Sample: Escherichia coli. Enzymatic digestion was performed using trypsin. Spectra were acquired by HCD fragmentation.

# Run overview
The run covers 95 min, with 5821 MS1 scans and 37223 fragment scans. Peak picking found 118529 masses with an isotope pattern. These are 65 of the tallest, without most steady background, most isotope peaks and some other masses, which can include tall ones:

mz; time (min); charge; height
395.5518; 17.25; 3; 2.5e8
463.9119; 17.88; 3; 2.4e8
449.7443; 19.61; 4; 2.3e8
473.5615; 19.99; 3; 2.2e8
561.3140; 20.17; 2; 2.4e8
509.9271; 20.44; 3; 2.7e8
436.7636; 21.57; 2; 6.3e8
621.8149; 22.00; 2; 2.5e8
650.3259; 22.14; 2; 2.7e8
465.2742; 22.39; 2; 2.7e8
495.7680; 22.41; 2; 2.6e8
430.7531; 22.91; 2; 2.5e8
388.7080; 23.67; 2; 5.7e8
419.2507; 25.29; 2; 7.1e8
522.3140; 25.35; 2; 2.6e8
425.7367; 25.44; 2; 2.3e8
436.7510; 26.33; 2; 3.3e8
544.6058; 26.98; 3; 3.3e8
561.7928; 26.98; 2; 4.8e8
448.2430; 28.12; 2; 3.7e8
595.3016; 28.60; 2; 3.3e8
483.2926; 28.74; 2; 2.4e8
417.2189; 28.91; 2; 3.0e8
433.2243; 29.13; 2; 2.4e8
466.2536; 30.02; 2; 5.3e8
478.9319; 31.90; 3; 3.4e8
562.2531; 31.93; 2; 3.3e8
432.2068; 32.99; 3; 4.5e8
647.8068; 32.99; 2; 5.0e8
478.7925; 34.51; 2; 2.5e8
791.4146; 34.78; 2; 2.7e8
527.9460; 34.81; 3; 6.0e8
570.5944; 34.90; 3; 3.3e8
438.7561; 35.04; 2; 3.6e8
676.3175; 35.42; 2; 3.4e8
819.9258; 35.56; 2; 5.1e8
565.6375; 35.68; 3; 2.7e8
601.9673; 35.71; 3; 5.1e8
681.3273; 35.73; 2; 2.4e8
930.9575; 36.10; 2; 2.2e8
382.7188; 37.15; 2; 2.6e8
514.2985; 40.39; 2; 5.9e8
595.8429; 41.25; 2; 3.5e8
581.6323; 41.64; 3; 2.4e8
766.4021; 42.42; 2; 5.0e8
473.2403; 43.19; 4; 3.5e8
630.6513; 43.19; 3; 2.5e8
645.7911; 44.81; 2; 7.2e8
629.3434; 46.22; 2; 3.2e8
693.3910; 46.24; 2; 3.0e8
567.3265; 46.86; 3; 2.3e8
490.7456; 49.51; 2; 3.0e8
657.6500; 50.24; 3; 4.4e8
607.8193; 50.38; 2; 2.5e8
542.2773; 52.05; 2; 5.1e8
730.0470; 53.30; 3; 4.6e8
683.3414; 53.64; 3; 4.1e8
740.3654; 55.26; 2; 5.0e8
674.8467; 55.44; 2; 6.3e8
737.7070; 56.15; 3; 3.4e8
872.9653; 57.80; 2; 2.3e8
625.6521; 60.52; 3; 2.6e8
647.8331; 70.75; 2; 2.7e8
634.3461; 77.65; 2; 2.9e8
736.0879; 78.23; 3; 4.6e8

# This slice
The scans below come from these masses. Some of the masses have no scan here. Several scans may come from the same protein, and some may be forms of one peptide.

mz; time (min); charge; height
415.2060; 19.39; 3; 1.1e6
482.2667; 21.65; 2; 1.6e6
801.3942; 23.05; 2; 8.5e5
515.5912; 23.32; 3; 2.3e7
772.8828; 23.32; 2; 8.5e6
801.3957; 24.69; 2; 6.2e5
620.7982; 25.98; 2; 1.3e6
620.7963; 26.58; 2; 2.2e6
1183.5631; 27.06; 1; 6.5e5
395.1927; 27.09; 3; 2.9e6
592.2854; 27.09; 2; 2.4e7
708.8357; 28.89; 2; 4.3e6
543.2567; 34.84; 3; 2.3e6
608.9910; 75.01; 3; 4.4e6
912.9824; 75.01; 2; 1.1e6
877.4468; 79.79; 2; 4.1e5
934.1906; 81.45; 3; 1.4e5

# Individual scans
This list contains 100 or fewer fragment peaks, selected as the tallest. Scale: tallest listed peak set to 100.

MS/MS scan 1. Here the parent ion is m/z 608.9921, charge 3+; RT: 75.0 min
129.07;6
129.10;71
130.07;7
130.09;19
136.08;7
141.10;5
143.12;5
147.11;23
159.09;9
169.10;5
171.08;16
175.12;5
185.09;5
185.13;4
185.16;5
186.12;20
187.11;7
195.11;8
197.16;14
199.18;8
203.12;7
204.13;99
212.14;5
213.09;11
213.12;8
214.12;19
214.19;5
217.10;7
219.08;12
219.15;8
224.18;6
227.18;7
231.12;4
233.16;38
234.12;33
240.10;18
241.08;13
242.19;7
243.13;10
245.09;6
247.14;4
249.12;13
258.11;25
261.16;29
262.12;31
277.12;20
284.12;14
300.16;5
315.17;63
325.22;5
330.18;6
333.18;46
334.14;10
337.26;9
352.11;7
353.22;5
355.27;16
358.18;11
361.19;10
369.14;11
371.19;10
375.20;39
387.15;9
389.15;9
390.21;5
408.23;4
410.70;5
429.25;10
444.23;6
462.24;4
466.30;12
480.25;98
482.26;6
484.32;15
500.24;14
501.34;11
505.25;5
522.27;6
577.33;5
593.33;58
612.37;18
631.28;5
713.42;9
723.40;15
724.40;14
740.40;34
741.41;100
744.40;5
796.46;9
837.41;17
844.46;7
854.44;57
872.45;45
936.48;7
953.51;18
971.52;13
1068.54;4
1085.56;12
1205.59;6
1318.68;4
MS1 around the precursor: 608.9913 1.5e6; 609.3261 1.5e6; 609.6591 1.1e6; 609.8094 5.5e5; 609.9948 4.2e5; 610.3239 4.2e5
Putative IDs:
#1 KLLEQEMVNFLFEGK [99%]
Peaks accounted for:
m/z 147.11: y_1
m/z 204.13: y_2
m/z 333.18: y_3
m/z 480.25: y_4
m/z 593.33: y_5
m/z 740.40: y_6
m/z 854.44: y_7
m/z 953.51: y_8
m/z 242.19: b_2
m/z 355.27: b_3
m/z 484.32: b_4
m/z 612.37: b_5
m/z 741.41: b_6
m/z 872.45: b_7
m/z 971.52: b_8
m/z 1085.56: b_9
m/z 129.10: y_1-H2O
m/z 130.09: y_1-NH3
m/z 186.12: y_2-H2O
m/z 187.11: y_2-NH3
m/z 315.17: y_3-H2O
m/z 462.24: y_4-H2O
m/z 837.41: y_7-NH3
m/z 936.48: y_8-NH3
m/z 224.18: b_2-H2O
m/z 337.26: b_3-H2O
m/z 466.30: b_4-H2O
m/z 723.40: b_6-H2O
m/z 1068.54: b_9-NH3
m/z 214.19: a_2
m/z 713.42: a_6
m/z 844.46: a_7
m/z 199.18: internal-LL-CO
m/z 203.12: internal-MV-CO
m/z 214.12: internal-VN
m/z 227.18: internal-LL
m/z 231.12: internal-MV
m/z 233.16: internal-FL-CO
m/z 234.12: internal-NF-CO
m/z 240.10: internal-EQ-H2O
m/z 243.13: internal-LE
m/z 249.12: internal-FE-CO
m/z 258.11: internal-EQ
m/z 261.16: internal-FL
m/z 262.12: internal-NF
m/z 277.12: internal-FE
m/z 334.14: internal-FEG
m/z 361.19: internal-VNF
m/z 369.14: internal-EQE-H2O
m/z 371.19: internal-LEQ
m/z 375.20: internal-NFL
m/z 387.15: internal-EQE
m/z 389.15: internal-QEM
m/z 408.23: internal-FLF
m/z 500.24: internal-LEQE
m/z 522.27: internal-NFLF

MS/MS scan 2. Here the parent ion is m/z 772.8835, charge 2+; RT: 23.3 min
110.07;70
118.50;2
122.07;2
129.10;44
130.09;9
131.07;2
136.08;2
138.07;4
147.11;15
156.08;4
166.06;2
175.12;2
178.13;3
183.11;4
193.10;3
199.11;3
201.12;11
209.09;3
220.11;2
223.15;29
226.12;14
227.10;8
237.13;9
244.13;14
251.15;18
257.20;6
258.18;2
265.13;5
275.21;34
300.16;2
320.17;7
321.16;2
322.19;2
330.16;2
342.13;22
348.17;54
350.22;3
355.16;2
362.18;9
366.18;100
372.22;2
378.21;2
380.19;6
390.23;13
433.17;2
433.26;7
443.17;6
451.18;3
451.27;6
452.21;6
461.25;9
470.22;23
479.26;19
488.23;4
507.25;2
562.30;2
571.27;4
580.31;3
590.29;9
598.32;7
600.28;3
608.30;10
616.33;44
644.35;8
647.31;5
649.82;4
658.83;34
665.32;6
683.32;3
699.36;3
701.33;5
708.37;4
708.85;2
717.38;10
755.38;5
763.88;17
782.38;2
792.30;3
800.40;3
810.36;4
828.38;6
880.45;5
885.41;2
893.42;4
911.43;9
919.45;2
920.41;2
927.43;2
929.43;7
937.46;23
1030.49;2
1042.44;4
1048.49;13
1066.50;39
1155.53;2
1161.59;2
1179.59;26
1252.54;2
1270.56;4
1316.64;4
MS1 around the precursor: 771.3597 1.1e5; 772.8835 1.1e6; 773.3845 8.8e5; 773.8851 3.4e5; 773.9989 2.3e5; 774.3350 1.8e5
Putative IDs:
#1 EVHIEGYTPEDKK [99%]
Peaks accounted for:
m/z 147.11: y_1
m/z 275.21: y_2
m/z 390.23: y_3
m/z 616.33: y_5
m/z 717.38: y_6
m/z 880.45: y_7
m/z 937.46: y_8
m/z 1066.50: y_9
m/z 1179.59: y_10
m/z 590.29: y_10^2
m/z 1316.64: y_11
m/z 658.83: y_11^2
m/z 708.37: y_12^2
m/z 366.18: b_3
m/z 479.26: b_4
m/z 608.30: b_5
m/z 665.32: b_6
m/z 828.38: b_7
m/z 929.43: b_8
m/z 1155.53: b_10
m/z 1270.56: b_11
m/z 129.10: y_1-H2O
m/z 130.09: y_1-NH3
m/z 257.20: y_2-H2O
m/z 258.18: y_2-NH3
m/z 372.22: y_3-H2O
m/z 598.32: y_5-H2O
m/z 699.36: y_6-H2O
m/z 919.45: y_8-H2O
m/z 1048.49: y_9-H2O
m/z 649.82: y_11-H2O^2
m/z 348.17: b_3-H2O
m/z 461.25: b_4-H2O
m/z 647.31: b_6-H2O
m/z 911.43: b_8-H2O
m/z 1252.54: b_11-H2O
m/z 201.12: a_2
m/z 451.27: a_4
m/z 580.31: a_5
m/z 800.40: a_7
m/z 763.88: parent-H2O^2
m/z 199.11: internal-TP
m/z 209.09: internal-PE-H2O
m/z 223.15: internal-HI-CO
m/z 227.10: internal-PE
m/z 237.13: internal-VH
m/z 244.13: internal-DK
m/z 251.15: internal-HI
m/z 300.16: internal-IEG
m/z 342.13: internal-PED
m/z 350.22: internal-VHI
m/z 362.18: internal-HIE-H2O
m/z 380.19: internal-HIE
m/z 443.17: internal-TPED
m/z 451.18: internal-EGYT
m/z 470.22: internal-PEDK
m/z 110.07: immonium H
m/z 136.08: immonium Y

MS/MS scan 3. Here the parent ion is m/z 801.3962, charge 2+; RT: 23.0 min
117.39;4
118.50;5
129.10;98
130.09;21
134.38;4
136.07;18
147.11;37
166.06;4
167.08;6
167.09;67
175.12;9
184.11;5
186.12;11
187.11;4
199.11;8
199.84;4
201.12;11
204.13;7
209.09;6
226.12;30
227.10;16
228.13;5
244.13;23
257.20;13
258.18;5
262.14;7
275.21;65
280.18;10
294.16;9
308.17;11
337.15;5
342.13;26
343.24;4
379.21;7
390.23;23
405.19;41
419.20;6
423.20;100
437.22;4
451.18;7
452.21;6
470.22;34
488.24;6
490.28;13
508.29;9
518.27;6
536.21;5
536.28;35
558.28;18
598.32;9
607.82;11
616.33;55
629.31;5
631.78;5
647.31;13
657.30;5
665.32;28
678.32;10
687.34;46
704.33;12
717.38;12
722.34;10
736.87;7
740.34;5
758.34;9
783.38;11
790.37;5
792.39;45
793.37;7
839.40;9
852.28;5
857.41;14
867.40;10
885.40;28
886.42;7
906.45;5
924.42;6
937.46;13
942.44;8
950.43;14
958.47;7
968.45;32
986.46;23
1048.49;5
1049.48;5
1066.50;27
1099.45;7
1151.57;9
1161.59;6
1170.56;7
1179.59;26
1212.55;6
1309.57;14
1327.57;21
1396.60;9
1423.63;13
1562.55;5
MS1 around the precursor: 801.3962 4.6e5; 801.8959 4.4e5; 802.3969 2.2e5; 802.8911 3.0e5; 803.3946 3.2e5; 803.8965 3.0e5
Putative IDs: unidentified

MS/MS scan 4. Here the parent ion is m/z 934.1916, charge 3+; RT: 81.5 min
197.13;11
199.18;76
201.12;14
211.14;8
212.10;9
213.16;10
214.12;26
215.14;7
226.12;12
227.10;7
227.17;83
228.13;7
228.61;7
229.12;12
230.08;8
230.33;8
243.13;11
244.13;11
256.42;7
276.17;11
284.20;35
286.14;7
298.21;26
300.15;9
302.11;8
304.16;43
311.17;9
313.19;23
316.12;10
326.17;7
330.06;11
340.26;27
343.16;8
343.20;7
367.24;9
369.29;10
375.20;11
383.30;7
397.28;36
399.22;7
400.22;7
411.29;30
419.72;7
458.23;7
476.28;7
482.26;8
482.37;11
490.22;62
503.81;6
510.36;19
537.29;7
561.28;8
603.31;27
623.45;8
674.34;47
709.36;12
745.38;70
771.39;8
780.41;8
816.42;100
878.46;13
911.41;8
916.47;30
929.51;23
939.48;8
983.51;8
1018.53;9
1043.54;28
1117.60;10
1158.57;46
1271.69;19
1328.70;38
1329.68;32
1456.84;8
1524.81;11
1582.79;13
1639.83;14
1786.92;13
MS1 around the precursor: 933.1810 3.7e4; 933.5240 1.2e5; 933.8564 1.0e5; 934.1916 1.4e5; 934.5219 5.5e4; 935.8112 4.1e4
Putative IDs:
#1 LLLAVIDKFFGGPVGLDNLAAAIGEER as its M+2 isotope [99%]
Peaks accounted for:
m/z 304.16: y_2
m/z 490.22: y_4
m/z 603.31: y_5
m/z 674.34: y_6
m/z 745.38: y_7
m/z 816.42: y_8
m/z 929.51: y_9
m/z 1043.54: y_10
m/z 1158.57: y_11
m/z 1524.81: y_15
m/z 227.17: b_2
m/z 340.26: b_3
m/z 411.29: b_4
m/z 510.36: b_5
m/z 623.45: b_6
m/z 199.18: a_2
m/z 383.30: a_4
m/z 197.13: internal-PV
m/z 201.12: internal-ID-CO
m/z 212.10: internal-GGP
m/z 213.16: internal-VI
m/z 214.12: internal-AAA
m/z 228.13: internal-NL
m/z 229.12: internal-ID
m/z 230.08: internal-DN
m/z 244.13: internal-DK
m/z 276.17: internal-KF
m/z 284.20: internal-LAV
m/z 286.14: internal-GLD
m/z 298.21: internal-LLA
m/z 300.15: internal-IGE
m/z 311.17: internal-GGPV
m/z 313.19: internal-AAIG
m/z 316.12: internal-GEE
m/z 343.16: internal-LDN
m/z 367.24: internal-PVGL
m/z 397.28: internal-LLAV
m/z 399.22: internal-AVID
m/z 482.26: internal-PVGLD

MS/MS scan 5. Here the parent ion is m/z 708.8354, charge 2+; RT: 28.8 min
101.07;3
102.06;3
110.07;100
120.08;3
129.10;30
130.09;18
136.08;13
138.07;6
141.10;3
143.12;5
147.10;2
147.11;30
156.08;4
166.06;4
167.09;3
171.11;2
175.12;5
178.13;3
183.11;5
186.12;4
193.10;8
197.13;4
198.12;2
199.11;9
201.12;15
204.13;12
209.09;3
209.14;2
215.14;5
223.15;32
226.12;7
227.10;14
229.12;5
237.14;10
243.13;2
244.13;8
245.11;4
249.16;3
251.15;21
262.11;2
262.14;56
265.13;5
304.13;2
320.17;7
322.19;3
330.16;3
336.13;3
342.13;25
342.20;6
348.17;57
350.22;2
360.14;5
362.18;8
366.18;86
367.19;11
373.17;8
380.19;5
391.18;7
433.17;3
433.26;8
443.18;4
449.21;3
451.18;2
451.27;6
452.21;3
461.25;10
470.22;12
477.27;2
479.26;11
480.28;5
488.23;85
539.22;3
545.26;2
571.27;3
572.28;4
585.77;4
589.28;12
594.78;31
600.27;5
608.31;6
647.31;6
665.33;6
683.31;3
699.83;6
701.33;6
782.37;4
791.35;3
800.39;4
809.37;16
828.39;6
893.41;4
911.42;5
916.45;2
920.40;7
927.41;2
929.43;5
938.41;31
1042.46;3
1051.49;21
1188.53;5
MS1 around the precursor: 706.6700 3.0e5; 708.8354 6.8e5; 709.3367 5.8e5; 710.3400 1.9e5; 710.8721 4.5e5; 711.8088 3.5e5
Compared with scan 2, the neutral mass is about 128.10 Da lighter. The peaks in common include that scan's b_3, b_4, b_5, b_6, b_7 and y_1. Moved by the same mass: that scan's y_3 to 262.14 (y_2 here), y_5 to 488.23 (y_4 here), y_6 to 589.28 (y_5 here), y_8 to 809.37 (y_7 here), y_9 to 938.41 (y_8 here).
Putative IDs:
#1 EVHIEGYTPEDK [99%]
Peaks accounted for:
m/z 147.11: y_1
m/z 262.14: y_2
m/z 391.18: y_3
m/z 488.23: y_4
m/z 589.28: y_5
m/z 809.37: y_7
m/z 938.41: y_8
m/z 1051.49: y_9
m/z 594.78: y_10^2
m/z 229.12: b_2
m/z 366.18: b_3
m/z 479.26: b_4
m/z 608.31: b_5
m/z 665.33: b_6
m/z 828.39: b_7
m/z 129.10: y_1-H2O
m/z 130.09: y_1-NH3
m/z 244.13: y_2-H2O
m/z 245.11: y_2-NH3
m/z 373.17: y_3-H2O
m/z 470.22: y_4-H2O
m/z 571.27: y_5-H2O
m/z 791.35: y_7-H2O
m/z 920.40: y_8-H2O
m/z 585.77: y_10-H2O^2
m/z 348.17: b_3-H2O
m/z 461.25: b_4-H2O
m/z 647.31: b_6-H2O
m/z 102.06: a_1
m/z 201.12: a_2
m/z 451.27: a_4
m/z 699.83: parent-H2O^2
m/z 171.11: internal-TP-CO
m/z 199.11: internal-TP
m/z 209.09: internal-PE-H2O
m/z 209.14: internal-VH-CO
m/z 215.14: internal-IE-CO
m/z 223.15: internal-HI-CO
m/z 227.10: internal-PE
m/z 237.14: internal-VH
m/z 243.13: internal-IE
m/z 251.15: internal-HI
m/z 342.13: internal-PED
m/z 350.22: internal-VHI
m/z 362.18: internal-HIE-H2O
m/z 380.19: internal-HIE
m/z 443.18: internal-TPED
m/z 451.18: internal-EGYT
m/z 110.07: immonium H
m/z 136.08: immonium Y

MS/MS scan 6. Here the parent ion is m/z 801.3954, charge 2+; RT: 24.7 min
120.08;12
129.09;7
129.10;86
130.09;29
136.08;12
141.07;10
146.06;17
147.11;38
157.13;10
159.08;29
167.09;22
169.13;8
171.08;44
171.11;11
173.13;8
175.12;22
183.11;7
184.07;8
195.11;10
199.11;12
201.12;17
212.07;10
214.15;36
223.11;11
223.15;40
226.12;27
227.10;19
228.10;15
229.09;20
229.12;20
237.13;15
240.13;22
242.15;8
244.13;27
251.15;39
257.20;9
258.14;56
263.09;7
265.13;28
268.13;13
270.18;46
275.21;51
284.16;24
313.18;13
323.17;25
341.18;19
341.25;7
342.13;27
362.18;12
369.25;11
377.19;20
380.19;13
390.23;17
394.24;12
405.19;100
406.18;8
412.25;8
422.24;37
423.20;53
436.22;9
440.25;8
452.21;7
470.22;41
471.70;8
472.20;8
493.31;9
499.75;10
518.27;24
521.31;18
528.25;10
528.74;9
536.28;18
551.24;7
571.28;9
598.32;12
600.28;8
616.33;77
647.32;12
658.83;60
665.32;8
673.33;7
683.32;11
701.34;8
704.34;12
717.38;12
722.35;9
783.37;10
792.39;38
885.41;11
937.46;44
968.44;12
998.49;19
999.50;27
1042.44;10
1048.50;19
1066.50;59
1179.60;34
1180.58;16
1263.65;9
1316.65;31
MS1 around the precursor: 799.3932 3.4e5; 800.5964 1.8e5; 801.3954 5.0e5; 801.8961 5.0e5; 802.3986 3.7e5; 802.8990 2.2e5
Putative IDs:
#1 (cam)-EVHIEGYTPEDKK [40%]
#2 E(cam)VHIEGYTPEDKK [15%]
The fragments leave the site open.
Peaks accounted for, assuming the first:
m/z 147.11: y_1
m/z 275.21: y_2
m/z 390.23: y_3
m/z 616.33: y_5
m/z 717.38: y_6
m/z 937.46: y_8
m/z 1066.50: y_9
m/z 1316.65: y_11
m/z 658.83: y_11^2
m/z 423.20: b_3
m/z 536.28: b_4
m/z 665.32: b_5
m/z 722.35: b_6
m/z 885.41: b_7
m/z 129.10: y_1-H2O
m/z 130.09: y_1-NH3
m/z 257.20: y_2-H2O
m/z 598.32: y_5-H2O
m/z 1048.50: y_9-H2O
m/z 268.13: b_2-H2O
m/z 405.19: b_3-H2O
m/z 518.27: b_4-H2O
m/z 647.32: b_5-H2O
m/z 704.34: b_6-H2O
m/z 968.44: b_8-H2O
m/z 159.08: a_1
m/z 258.14: a_2
m/z 792.39: parent-H2O^2
m/z 171.11: internal-TP-CO
m/z 199.11: internal-TP
m/z 223.15: internal-HI-CO
m/z 227.10: internal-PE
m/z 237.13: internal-VH
m/z 244.13: internal-DK
m/z 251.15: internal-HI
m/z 342.13: internal-PED
m/z 362.18: internal-HIE-H2O
m/z 380.19: internal-HIE
m/z 470.22: internal-PEDK
m/z 136.08: immonium Y

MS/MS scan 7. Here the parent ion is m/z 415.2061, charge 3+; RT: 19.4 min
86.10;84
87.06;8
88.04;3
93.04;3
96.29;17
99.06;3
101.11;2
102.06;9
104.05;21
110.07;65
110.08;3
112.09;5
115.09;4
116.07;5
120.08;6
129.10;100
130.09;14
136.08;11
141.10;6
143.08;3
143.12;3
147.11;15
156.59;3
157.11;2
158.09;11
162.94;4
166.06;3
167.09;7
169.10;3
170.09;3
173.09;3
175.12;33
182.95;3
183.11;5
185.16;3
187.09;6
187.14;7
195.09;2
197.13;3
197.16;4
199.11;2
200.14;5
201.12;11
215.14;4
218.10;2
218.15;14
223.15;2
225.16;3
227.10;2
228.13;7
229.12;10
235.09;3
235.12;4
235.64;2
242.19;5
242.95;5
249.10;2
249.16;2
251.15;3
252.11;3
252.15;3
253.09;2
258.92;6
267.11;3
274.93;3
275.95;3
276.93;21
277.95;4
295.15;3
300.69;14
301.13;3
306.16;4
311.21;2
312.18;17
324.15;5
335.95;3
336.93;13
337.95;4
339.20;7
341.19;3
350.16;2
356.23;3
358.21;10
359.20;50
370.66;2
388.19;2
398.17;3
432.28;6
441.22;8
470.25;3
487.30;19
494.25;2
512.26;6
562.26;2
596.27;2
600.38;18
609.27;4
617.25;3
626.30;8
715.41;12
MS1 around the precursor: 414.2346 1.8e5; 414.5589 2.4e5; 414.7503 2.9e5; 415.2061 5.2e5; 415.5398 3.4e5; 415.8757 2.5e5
Putative IDs:
#1 KLNMMNAEHR [99%]
Peaks accounted for:
m/z 175.12: y_1
m/z 312.18: y_2
m/z 156.59: y_2^2
m/z 441.22: y_3
m/z 512.26: y_4
m/z 626.30: y_5
m/z 242.19: b_2
m/z 356.23: b_3
m/z 157.11: y_1-H2O
m/z 158.09: y_1-NH3
m/z 295.15: y_2-NH3
m/z 494.25: y_4-H2O
m/z 609.27: y_5-NH3
m/z 370.66: y_6-NH3^2
m/z 225.16: b_2-NH3
m/z 339.20: b_3-NH3
m/z 470.25: b_4-NH3
m/z 101.11: a_1
m/z 86.10: immonium L/I
m/z 87.06: immonium N
m/z 102.06: immonium E
m/z 104.05: immonium M
m/z 110.07: immonium H
m/z 112.09: immonium R-NH3

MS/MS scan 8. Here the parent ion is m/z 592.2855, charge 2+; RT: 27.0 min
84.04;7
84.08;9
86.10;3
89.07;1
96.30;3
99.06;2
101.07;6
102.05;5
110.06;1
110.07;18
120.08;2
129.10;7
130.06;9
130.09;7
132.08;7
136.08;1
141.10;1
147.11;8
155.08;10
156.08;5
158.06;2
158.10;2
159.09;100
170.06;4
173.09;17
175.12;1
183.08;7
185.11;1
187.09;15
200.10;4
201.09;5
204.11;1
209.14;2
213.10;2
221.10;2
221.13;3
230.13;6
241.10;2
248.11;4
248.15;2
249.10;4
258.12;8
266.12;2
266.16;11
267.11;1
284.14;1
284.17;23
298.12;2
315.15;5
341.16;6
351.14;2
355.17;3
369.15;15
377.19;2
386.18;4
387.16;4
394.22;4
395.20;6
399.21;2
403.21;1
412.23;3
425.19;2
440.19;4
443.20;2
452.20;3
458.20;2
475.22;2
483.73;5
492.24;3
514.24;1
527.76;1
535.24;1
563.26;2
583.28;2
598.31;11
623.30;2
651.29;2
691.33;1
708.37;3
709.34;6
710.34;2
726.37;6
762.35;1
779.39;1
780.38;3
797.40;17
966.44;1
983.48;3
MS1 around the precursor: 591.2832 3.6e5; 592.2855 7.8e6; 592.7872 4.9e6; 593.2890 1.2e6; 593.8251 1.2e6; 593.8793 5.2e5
Putative IDs:
#1 EAWAQWQHK [99%]
Peaks accounted for:
m/z 147.11: y_1
m/z 284.17: y_2
m/z 412.23: y_3
m/z 598.31: y_4
m/z 726.37: y_5
m/z 797.40: y_6
m/z 399.21: y_6^2
m/z 983.48: y_7
m/z 492.24: y_7^2
m/z 527.76: y_8^2
m/z 201.09: b_2
m/z 387.16: b_3
m/z 458.20: b_4
m/z 129.10: y_1-H2O
m/z 130.09: y_1-NH3
m/z 266.16: y_2-H2O
m/z 394.22: y_3-H2O
m/z 395.20: y_3-NH3
m/z 709.34: y_5-NH3
m/z 355.17: y_5-NH3^2
m/z 780.38: y_6-NH3
m/z 483.73: y_7-NH3^2
m/z 183.08: b_2-H2O
m/z 369.15: b_3-H2O
m/z 440.19: b_4-H2O
m/z 102.05: a_1
m/z 173.09: a_2
m/z 583.28: parent-H2O^2
m/z 200.10: internal-AQ
m/z 230.13: internal-AW-CO
m/z 258.12: internal-AW
m/z 266.12: internal-QH
m/z 315.15: internal-QW
m/z 386.18: internal-WAQ
m/z 443.20: internal-QWQ
m/z 452.20: internal-WQH
m/z 514.24: internal-AQWQ
m/z 84.04: immonium E-H2O
m/z 84.08: immonium K-NH3
m/z 101.07: immonium Q
m/z 110.07: immonium H
m/z 159.09: immonium W

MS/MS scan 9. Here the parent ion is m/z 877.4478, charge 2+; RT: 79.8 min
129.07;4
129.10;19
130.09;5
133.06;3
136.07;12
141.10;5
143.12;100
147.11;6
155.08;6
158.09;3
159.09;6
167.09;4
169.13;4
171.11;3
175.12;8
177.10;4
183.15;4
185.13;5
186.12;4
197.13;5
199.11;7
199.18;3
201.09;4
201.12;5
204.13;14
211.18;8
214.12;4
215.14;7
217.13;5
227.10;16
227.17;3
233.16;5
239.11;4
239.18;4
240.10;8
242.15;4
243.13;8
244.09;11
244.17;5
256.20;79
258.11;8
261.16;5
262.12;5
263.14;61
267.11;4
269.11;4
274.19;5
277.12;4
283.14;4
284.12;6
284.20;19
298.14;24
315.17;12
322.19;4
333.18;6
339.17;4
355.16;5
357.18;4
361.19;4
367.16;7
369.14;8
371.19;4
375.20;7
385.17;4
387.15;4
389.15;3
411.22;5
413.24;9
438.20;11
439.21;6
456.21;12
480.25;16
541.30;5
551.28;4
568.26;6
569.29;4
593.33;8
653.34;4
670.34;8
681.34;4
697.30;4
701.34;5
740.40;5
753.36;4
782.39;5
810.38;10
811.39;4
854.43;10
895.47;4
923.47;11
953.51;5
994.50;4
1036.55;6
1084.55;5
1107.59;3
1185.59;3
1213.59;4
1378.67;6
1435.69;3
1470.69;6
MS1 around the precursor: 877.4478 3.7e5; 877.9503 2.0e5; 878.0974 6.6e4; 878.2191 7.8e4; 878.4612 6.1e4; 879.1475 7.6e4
Compared with scan 1, the neutral mass is about 71.07 Da lighter. Recurring here: scan 1's y_1, y_2, y_3, y_4, y_5, y_6, y_7 and y_8. Shifted by that mass: that scan's b_2 to 171.11 (b_1 here), b_3 to 284.20 (b_2 here), b_4 to 413.24 (b_3 here), b_5 to 541.30 (b_4 here), b_6 to 670.34 (b_5 here).
Putative IDs:
#1 (cam)-LLEQEMVNFLFEGK [90%]
Peaks accounted for:
m/z 147.11: y_1
m/z 204.13: y_2
m/z 333.18: y_3
m/z 480.25: y_4
m/z 593.33: y_5
m/z 740.40: y_6
m/z 854.43: y_7
m/z 953.51: y_8
m/z 1084.55: y_9
m/z 1213.59: y_10
m/z 1470.69: y_12
m/z 171.11: b_1
m/z 284.20: b_2
m/z 413.24: b_3
m/z 541.30: b_4
m/z 670.34: b_5
m/z 129.10: y_1-H2O
m/z 130.09: y_1-NH3
m/z 186.12: y_2-H2O
m/z 315.17: y_3-H2O
m/z 143.12: a_1
m/z 256.20: a_2
m/z 361.19: internal-VNF
m/z 369.14: internal-EQE-H2O
m/z 371.19: internal-LEQ
m/z 375.20: internal-NFL
m/z 387.15: internal-EQE
m/z 389.15: internal-QEM

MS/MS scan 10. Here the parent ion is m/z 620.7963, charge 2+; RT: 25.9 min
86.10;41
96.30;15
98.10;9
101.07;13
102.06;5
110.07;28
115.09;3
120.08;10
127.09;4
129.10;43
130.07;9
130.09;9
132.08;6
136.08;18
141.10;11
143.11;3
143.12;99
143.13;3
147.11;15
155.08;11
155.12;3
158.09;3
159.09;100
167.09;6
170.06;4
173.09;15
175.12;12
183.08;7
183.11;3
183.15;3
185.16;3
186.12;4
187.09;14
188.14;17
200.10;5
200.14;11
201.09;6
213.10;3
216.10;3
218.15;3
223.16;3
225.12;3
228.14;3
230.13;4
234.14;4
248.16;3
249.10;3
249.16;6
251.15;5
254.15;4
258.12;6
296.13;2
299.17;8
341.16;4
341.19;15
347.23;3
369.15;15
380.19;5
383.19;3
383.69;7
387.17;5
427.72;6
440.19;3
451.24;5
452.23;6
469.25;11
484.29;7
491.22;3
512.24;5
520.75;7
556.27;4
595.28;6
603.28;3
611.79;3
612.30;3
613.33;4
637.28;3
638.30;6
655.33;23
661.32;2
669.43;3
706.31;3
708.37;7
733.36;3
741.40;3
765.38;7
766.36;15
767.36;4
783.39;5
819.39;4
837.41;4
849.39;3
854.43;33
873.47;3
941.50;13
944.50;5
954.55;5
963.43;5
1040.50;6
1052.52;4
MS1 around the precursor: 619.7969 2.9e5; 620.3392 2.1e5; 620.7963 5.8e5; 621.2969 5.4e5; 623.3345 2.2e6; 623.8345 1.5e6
Relative to scan 8, the neutral mass is about 57.02 Da heavier. Shared peaks include that scan's b_2, b_3 and y_1. Moved by the same mass: that scan's y_2 to 341.19, y_3 to 469.25, y_4 to 655.33, y_5 to 783.39, y_6 to 854.43.
Putative IDs:
#1 EAWAQWQH(cam)K [90%]
Peaks accounted for:
m/z 147.11: y_1
m/z 341.19: y_2
m/z 469.25: y_3
m/z 655.33: y_4
m/z 783.39: y_5
m/z 854.43: y_6
m/z 427.72: y_6^2
m/z 1040.50: y_7
m/z 520.75: y_7^2
m/z 556.27: y_8^2
m/z 201.09: b_2
m/z 387.17: b_3
m/z 129.10: y_1-H2O
m/z 130.09: y_1-NH3
m/z 451.24: y_3-H2O
m/z 452.23: y_3-NH3
m/z 638.30: y_4-NH3
m/z 766.36: y_5-NH3
m/z 383.69: y_5-NH3^2
m/z 837.41: y_6-NH3
m/z 512.24: y_7-NH3^2
m/z 183.08: b_2-H2O
m/z 369.15: b_3-H2O
m/z 440.19: b_4-H2O
m/z 102.06: a_1
m/z 173.09: a_2
m/z 611.79: parent-H2O^2
m/z 637.28: internal-QWQH(cam)
m/z 101.07: immonium Q
m/z 110.07: immonium H
m/z 159.09: immonium W

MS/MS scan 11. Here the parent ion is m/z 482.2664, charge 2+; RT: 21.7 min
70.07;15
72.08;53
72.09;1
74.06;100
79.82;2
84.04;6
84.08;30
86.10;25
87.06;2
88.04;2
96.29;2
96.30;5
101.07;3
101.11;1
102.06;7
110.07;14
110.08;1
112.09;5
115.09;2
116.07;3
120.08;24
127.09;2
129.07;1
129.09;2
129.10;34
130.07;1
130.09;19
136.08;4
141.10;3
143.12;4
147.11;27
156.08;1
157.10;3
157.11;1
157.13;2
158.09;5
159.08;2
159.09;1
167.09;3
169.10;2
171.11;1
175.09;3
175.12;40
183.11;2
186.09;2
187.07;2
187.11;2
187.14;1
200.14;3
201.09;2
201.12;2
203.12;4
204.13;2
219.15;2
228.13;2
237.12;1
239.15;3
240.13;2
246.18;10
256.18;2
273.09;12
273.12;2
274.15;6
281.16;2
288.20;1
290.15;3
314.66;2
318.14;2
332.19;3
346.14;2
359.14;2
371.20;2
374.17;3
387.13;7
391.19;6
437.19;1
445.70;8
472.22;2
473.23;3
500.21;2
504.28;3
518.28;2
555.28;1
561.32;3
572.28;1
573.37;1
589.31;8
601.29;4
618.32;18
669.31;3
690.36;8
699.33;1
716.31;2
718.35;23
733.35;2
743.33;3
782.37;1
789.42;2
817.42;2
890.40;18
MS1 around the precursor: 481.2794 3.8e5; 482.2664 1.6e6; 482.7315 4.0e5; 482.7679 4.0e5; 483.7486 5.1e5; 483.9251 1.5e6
Putative IDs:
#1 VRDFAEVK [99%]
Peaks accounted for:
m/z 147.11: y_1
m/z 246.18: y_2
m/z 256.18: b_2
m/z 371.20: b_3
m/z 518.28: b_4
m/z 589.31: b_5
m/z 718.35: b_6
m/z 817.42: b_7
m/z 129.10: y_1-H2O
m/z 130.09: y_1-NH3
m/z 239.15: b_2-NH3
m/z 572.28: b_5-NH3
m/z 561.32: a_5
m/z 690.36: a_6
m/z 789.42: a_7
m/z 72.08: immonium V
m/z 84.04: immonium E-H2O
m/z 84.08: immonium K-NH3
m/z 88.04: immonium D
m/z 101.11: immonium K
m/z 102.06: immonium E
m/z 112.09: immonium R-NH3
m/z 120.08: immonium F

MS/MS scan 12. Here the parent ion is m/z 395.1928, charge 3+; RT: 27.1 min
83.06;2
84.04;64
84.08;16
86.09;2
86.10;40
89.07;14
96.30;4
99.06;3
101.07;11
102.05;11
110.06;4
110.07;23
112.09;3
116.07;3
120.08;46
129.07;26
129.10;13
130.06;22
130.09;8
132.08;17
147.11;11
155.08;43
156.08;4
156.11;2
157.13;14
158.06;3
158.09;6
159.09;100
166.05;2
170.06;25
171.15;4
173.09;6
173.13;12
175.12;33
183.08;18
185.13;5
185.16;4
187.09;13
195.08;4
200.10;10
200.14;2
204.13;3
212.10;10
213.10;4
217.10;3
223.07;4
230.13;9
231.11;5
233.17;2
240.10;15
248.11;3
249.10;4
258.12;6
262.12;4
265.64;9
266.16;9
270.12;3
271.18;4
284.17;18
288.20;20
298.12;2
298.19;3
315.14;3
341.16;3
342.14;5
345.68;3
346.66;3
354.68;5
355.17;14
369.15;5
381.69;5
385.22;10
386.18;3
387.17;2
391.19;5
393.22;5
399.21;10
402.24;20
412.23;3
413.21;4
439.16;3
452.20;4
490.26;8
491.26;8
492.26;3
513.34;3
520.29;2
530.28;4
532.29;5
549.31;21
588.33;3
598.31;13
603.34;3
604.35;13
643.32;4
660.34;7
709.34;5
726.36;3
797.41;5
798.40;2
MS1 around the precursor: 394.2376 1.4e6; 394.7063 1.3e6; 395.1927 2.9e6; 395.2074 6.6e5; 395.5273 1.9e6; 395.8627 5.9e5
Same neutral mass as scan 8, at another charge and at about the same time. The peaks in common include that scan's b_3, y_1, y_2, y_3, y_4, y_5, y_6 and y_6^2.
Putative IDs:
#1 EAWAQWQHK [99%]
Peaks accounted for:
m/z 147.11: y_1
m/z 284.17: y_2
m/z 412.23: y_3
m/z 598.31: y_4
m/z 726.36: y_5
m/z 797.41: y_6
m/z 399.21: y_6^2
m/z 387.17: b_3
m/z 129.10: y_1-H2O
m/z 130.09: y_1-NH3
m/z 266.16: y_2-H2O
m/z 709.34: y_5-NH3
m/z 355.17: y_5-NH3^2
m/z 183.08: b_2-H2O
m/z 369.15: b_3-H2O
m/z 102.05: a_1
m/z 173.09: a_2
m/z 386.18: internal-WAQ
m/z 452.20: internal-WQH
m/z 84.04: immonium E-H2O
m/z 84.08: immonium K-NH3
m/z 101.07: immonium Q
m/z 110.07: immonium H
m/z 159.09: immonium W

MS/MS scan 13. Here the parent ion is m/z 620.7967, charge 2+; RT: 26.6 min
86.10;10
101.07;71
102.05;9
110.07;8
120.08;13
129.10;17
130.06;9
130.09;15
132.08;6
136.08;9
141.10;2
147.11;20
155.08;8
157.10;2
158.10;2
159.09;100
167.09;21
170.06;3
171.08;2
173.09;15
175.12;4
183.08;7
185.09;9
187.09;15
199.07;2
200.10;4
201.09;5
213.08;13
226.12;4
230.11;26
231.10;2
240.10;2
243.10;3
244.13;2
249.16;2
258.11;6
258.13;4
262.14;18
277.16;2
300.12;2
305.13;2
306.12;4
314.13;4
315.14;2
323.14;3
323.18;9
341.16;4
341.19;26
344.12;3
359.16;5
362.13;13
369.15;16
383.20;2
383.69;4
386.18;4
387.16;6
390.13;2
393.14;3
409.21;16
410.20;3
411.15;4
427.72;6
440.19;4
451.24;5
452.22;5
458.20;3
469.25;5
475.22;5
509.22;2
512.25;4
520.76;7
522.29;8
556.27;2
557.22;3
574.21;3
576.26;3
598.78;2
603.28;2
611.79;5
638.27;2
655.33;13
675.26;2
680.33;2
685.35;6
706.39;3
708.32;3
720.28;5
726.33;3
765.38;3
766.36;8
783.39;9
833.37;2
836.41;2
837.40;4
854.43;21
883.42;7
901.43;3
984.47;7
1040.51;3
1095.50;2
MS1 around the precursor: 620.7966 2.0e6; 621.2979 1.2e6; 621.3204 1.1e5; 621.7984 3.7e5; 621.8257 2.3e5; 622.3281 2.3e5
The same precursor as scan 10. Recurring here: that scan's y_3, y_4, y_5, y_6, y_6^2, y_7, y_7^2 and y_8^2.
Putative IDs:
#1 EAWAQWQH(cam)K [90%]
Peaks accounted for:
m/z 147.11: y_1
m/z 341.19: y_2
m/z 469.25: y_3
m/z 655.33: y_4
m/z 783.39: y_5
m/z 854.43: y_6
m/z 427.72: y_6^2
m/z 1040.51: y_7
m/z 520.76: y_7^2
m/z 556.27: y_8^2
m/z 201.09: b_2
m/z 387.16: b_3
m/z 458.20: b_4
m/z 129.10: y_1-H2O
m/z 130.09: y_1-NH3
m/z 323.18: y_2-H2O
m/z 451.24: y_3-H2O
m/z 452.22: y_3-NH3
m/z 766.36: y_5-NH3
m/z 383.69: y_5-NH3^2
m/z 837.40: y_6-NH3
m/z 183.08: b_2-H2O
m/z 369.15: b_3-H2O
m/z 440.19: b_4-H2O
m/z 102.05: a_1
m/z 173.09: a_2
m/z 611.79: parent-H2O^2
m/z 200.10: internal-AQ
m/z 258.13: internal-AW
m/z 386.18: internal-WAQ
m/z 509.22: internal-WQH(cam)
m/z 101.07: immonium Q
m/z 110.07: immonium H
m/z 159.09: immonium W

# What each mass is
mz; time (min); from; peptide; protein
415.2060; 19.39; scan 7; KLNMMNAEHR; yggX
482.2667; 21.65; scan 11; VRDFAEVK; ruvB
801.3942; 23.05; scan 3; unassigned; -
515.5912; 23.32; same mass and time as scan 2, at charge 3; EVHIEGYTPEDKK; yggX
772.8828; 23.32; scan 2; EVHIEGYTPEDKK; yggX
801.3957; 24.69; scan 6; (cam)-EVHIEGYTPEDKK (only a guess); yggX, if the peptide is right
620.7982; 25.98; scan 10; EAWAQWQH(cam)K; yggX
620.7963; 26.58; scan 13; EAWAQWQH(cam)K; yggX
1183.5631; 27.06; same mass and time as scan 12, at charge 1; EAWAQWQHK; yggX
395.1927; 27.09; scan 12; EAWAQWQHK; yggX
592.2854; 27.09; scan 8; EAWAQWQHK; yggX
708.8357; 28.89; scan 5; EVHIEGYTPEDK; yggX
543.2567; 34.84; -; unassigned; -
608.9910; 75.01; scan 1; KLLEQEMVNFLFEGK; yggX
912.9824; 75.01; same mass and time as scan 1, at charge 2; KLLEQEMVNFLFEGK; yggX
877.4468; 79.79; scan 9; (cam)-LLEQEMVNFLFEGK; yggX
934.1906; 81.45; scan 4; LLLAVIDKFFGGPVGLDNLAAAIGEER as its M+2 isotope; ruvB

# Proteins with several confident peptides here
- Scans 1, 2, 5, 7, 8, 9, 10, 12 and 13: 6 peptides of Probable Fe(2+)-trafficking protein (yggX, P0A8P4). These scans cover residues 37-45 and 54-91 of its 91 residues. Scan 6 may belong here too.
- Scans 4 and 11: 2 peptides of Holliday junction branch migration complex subunit RuvB (ruvB, P0A813). These scans cover residues 230-237 and 268-294 of its 336 residues.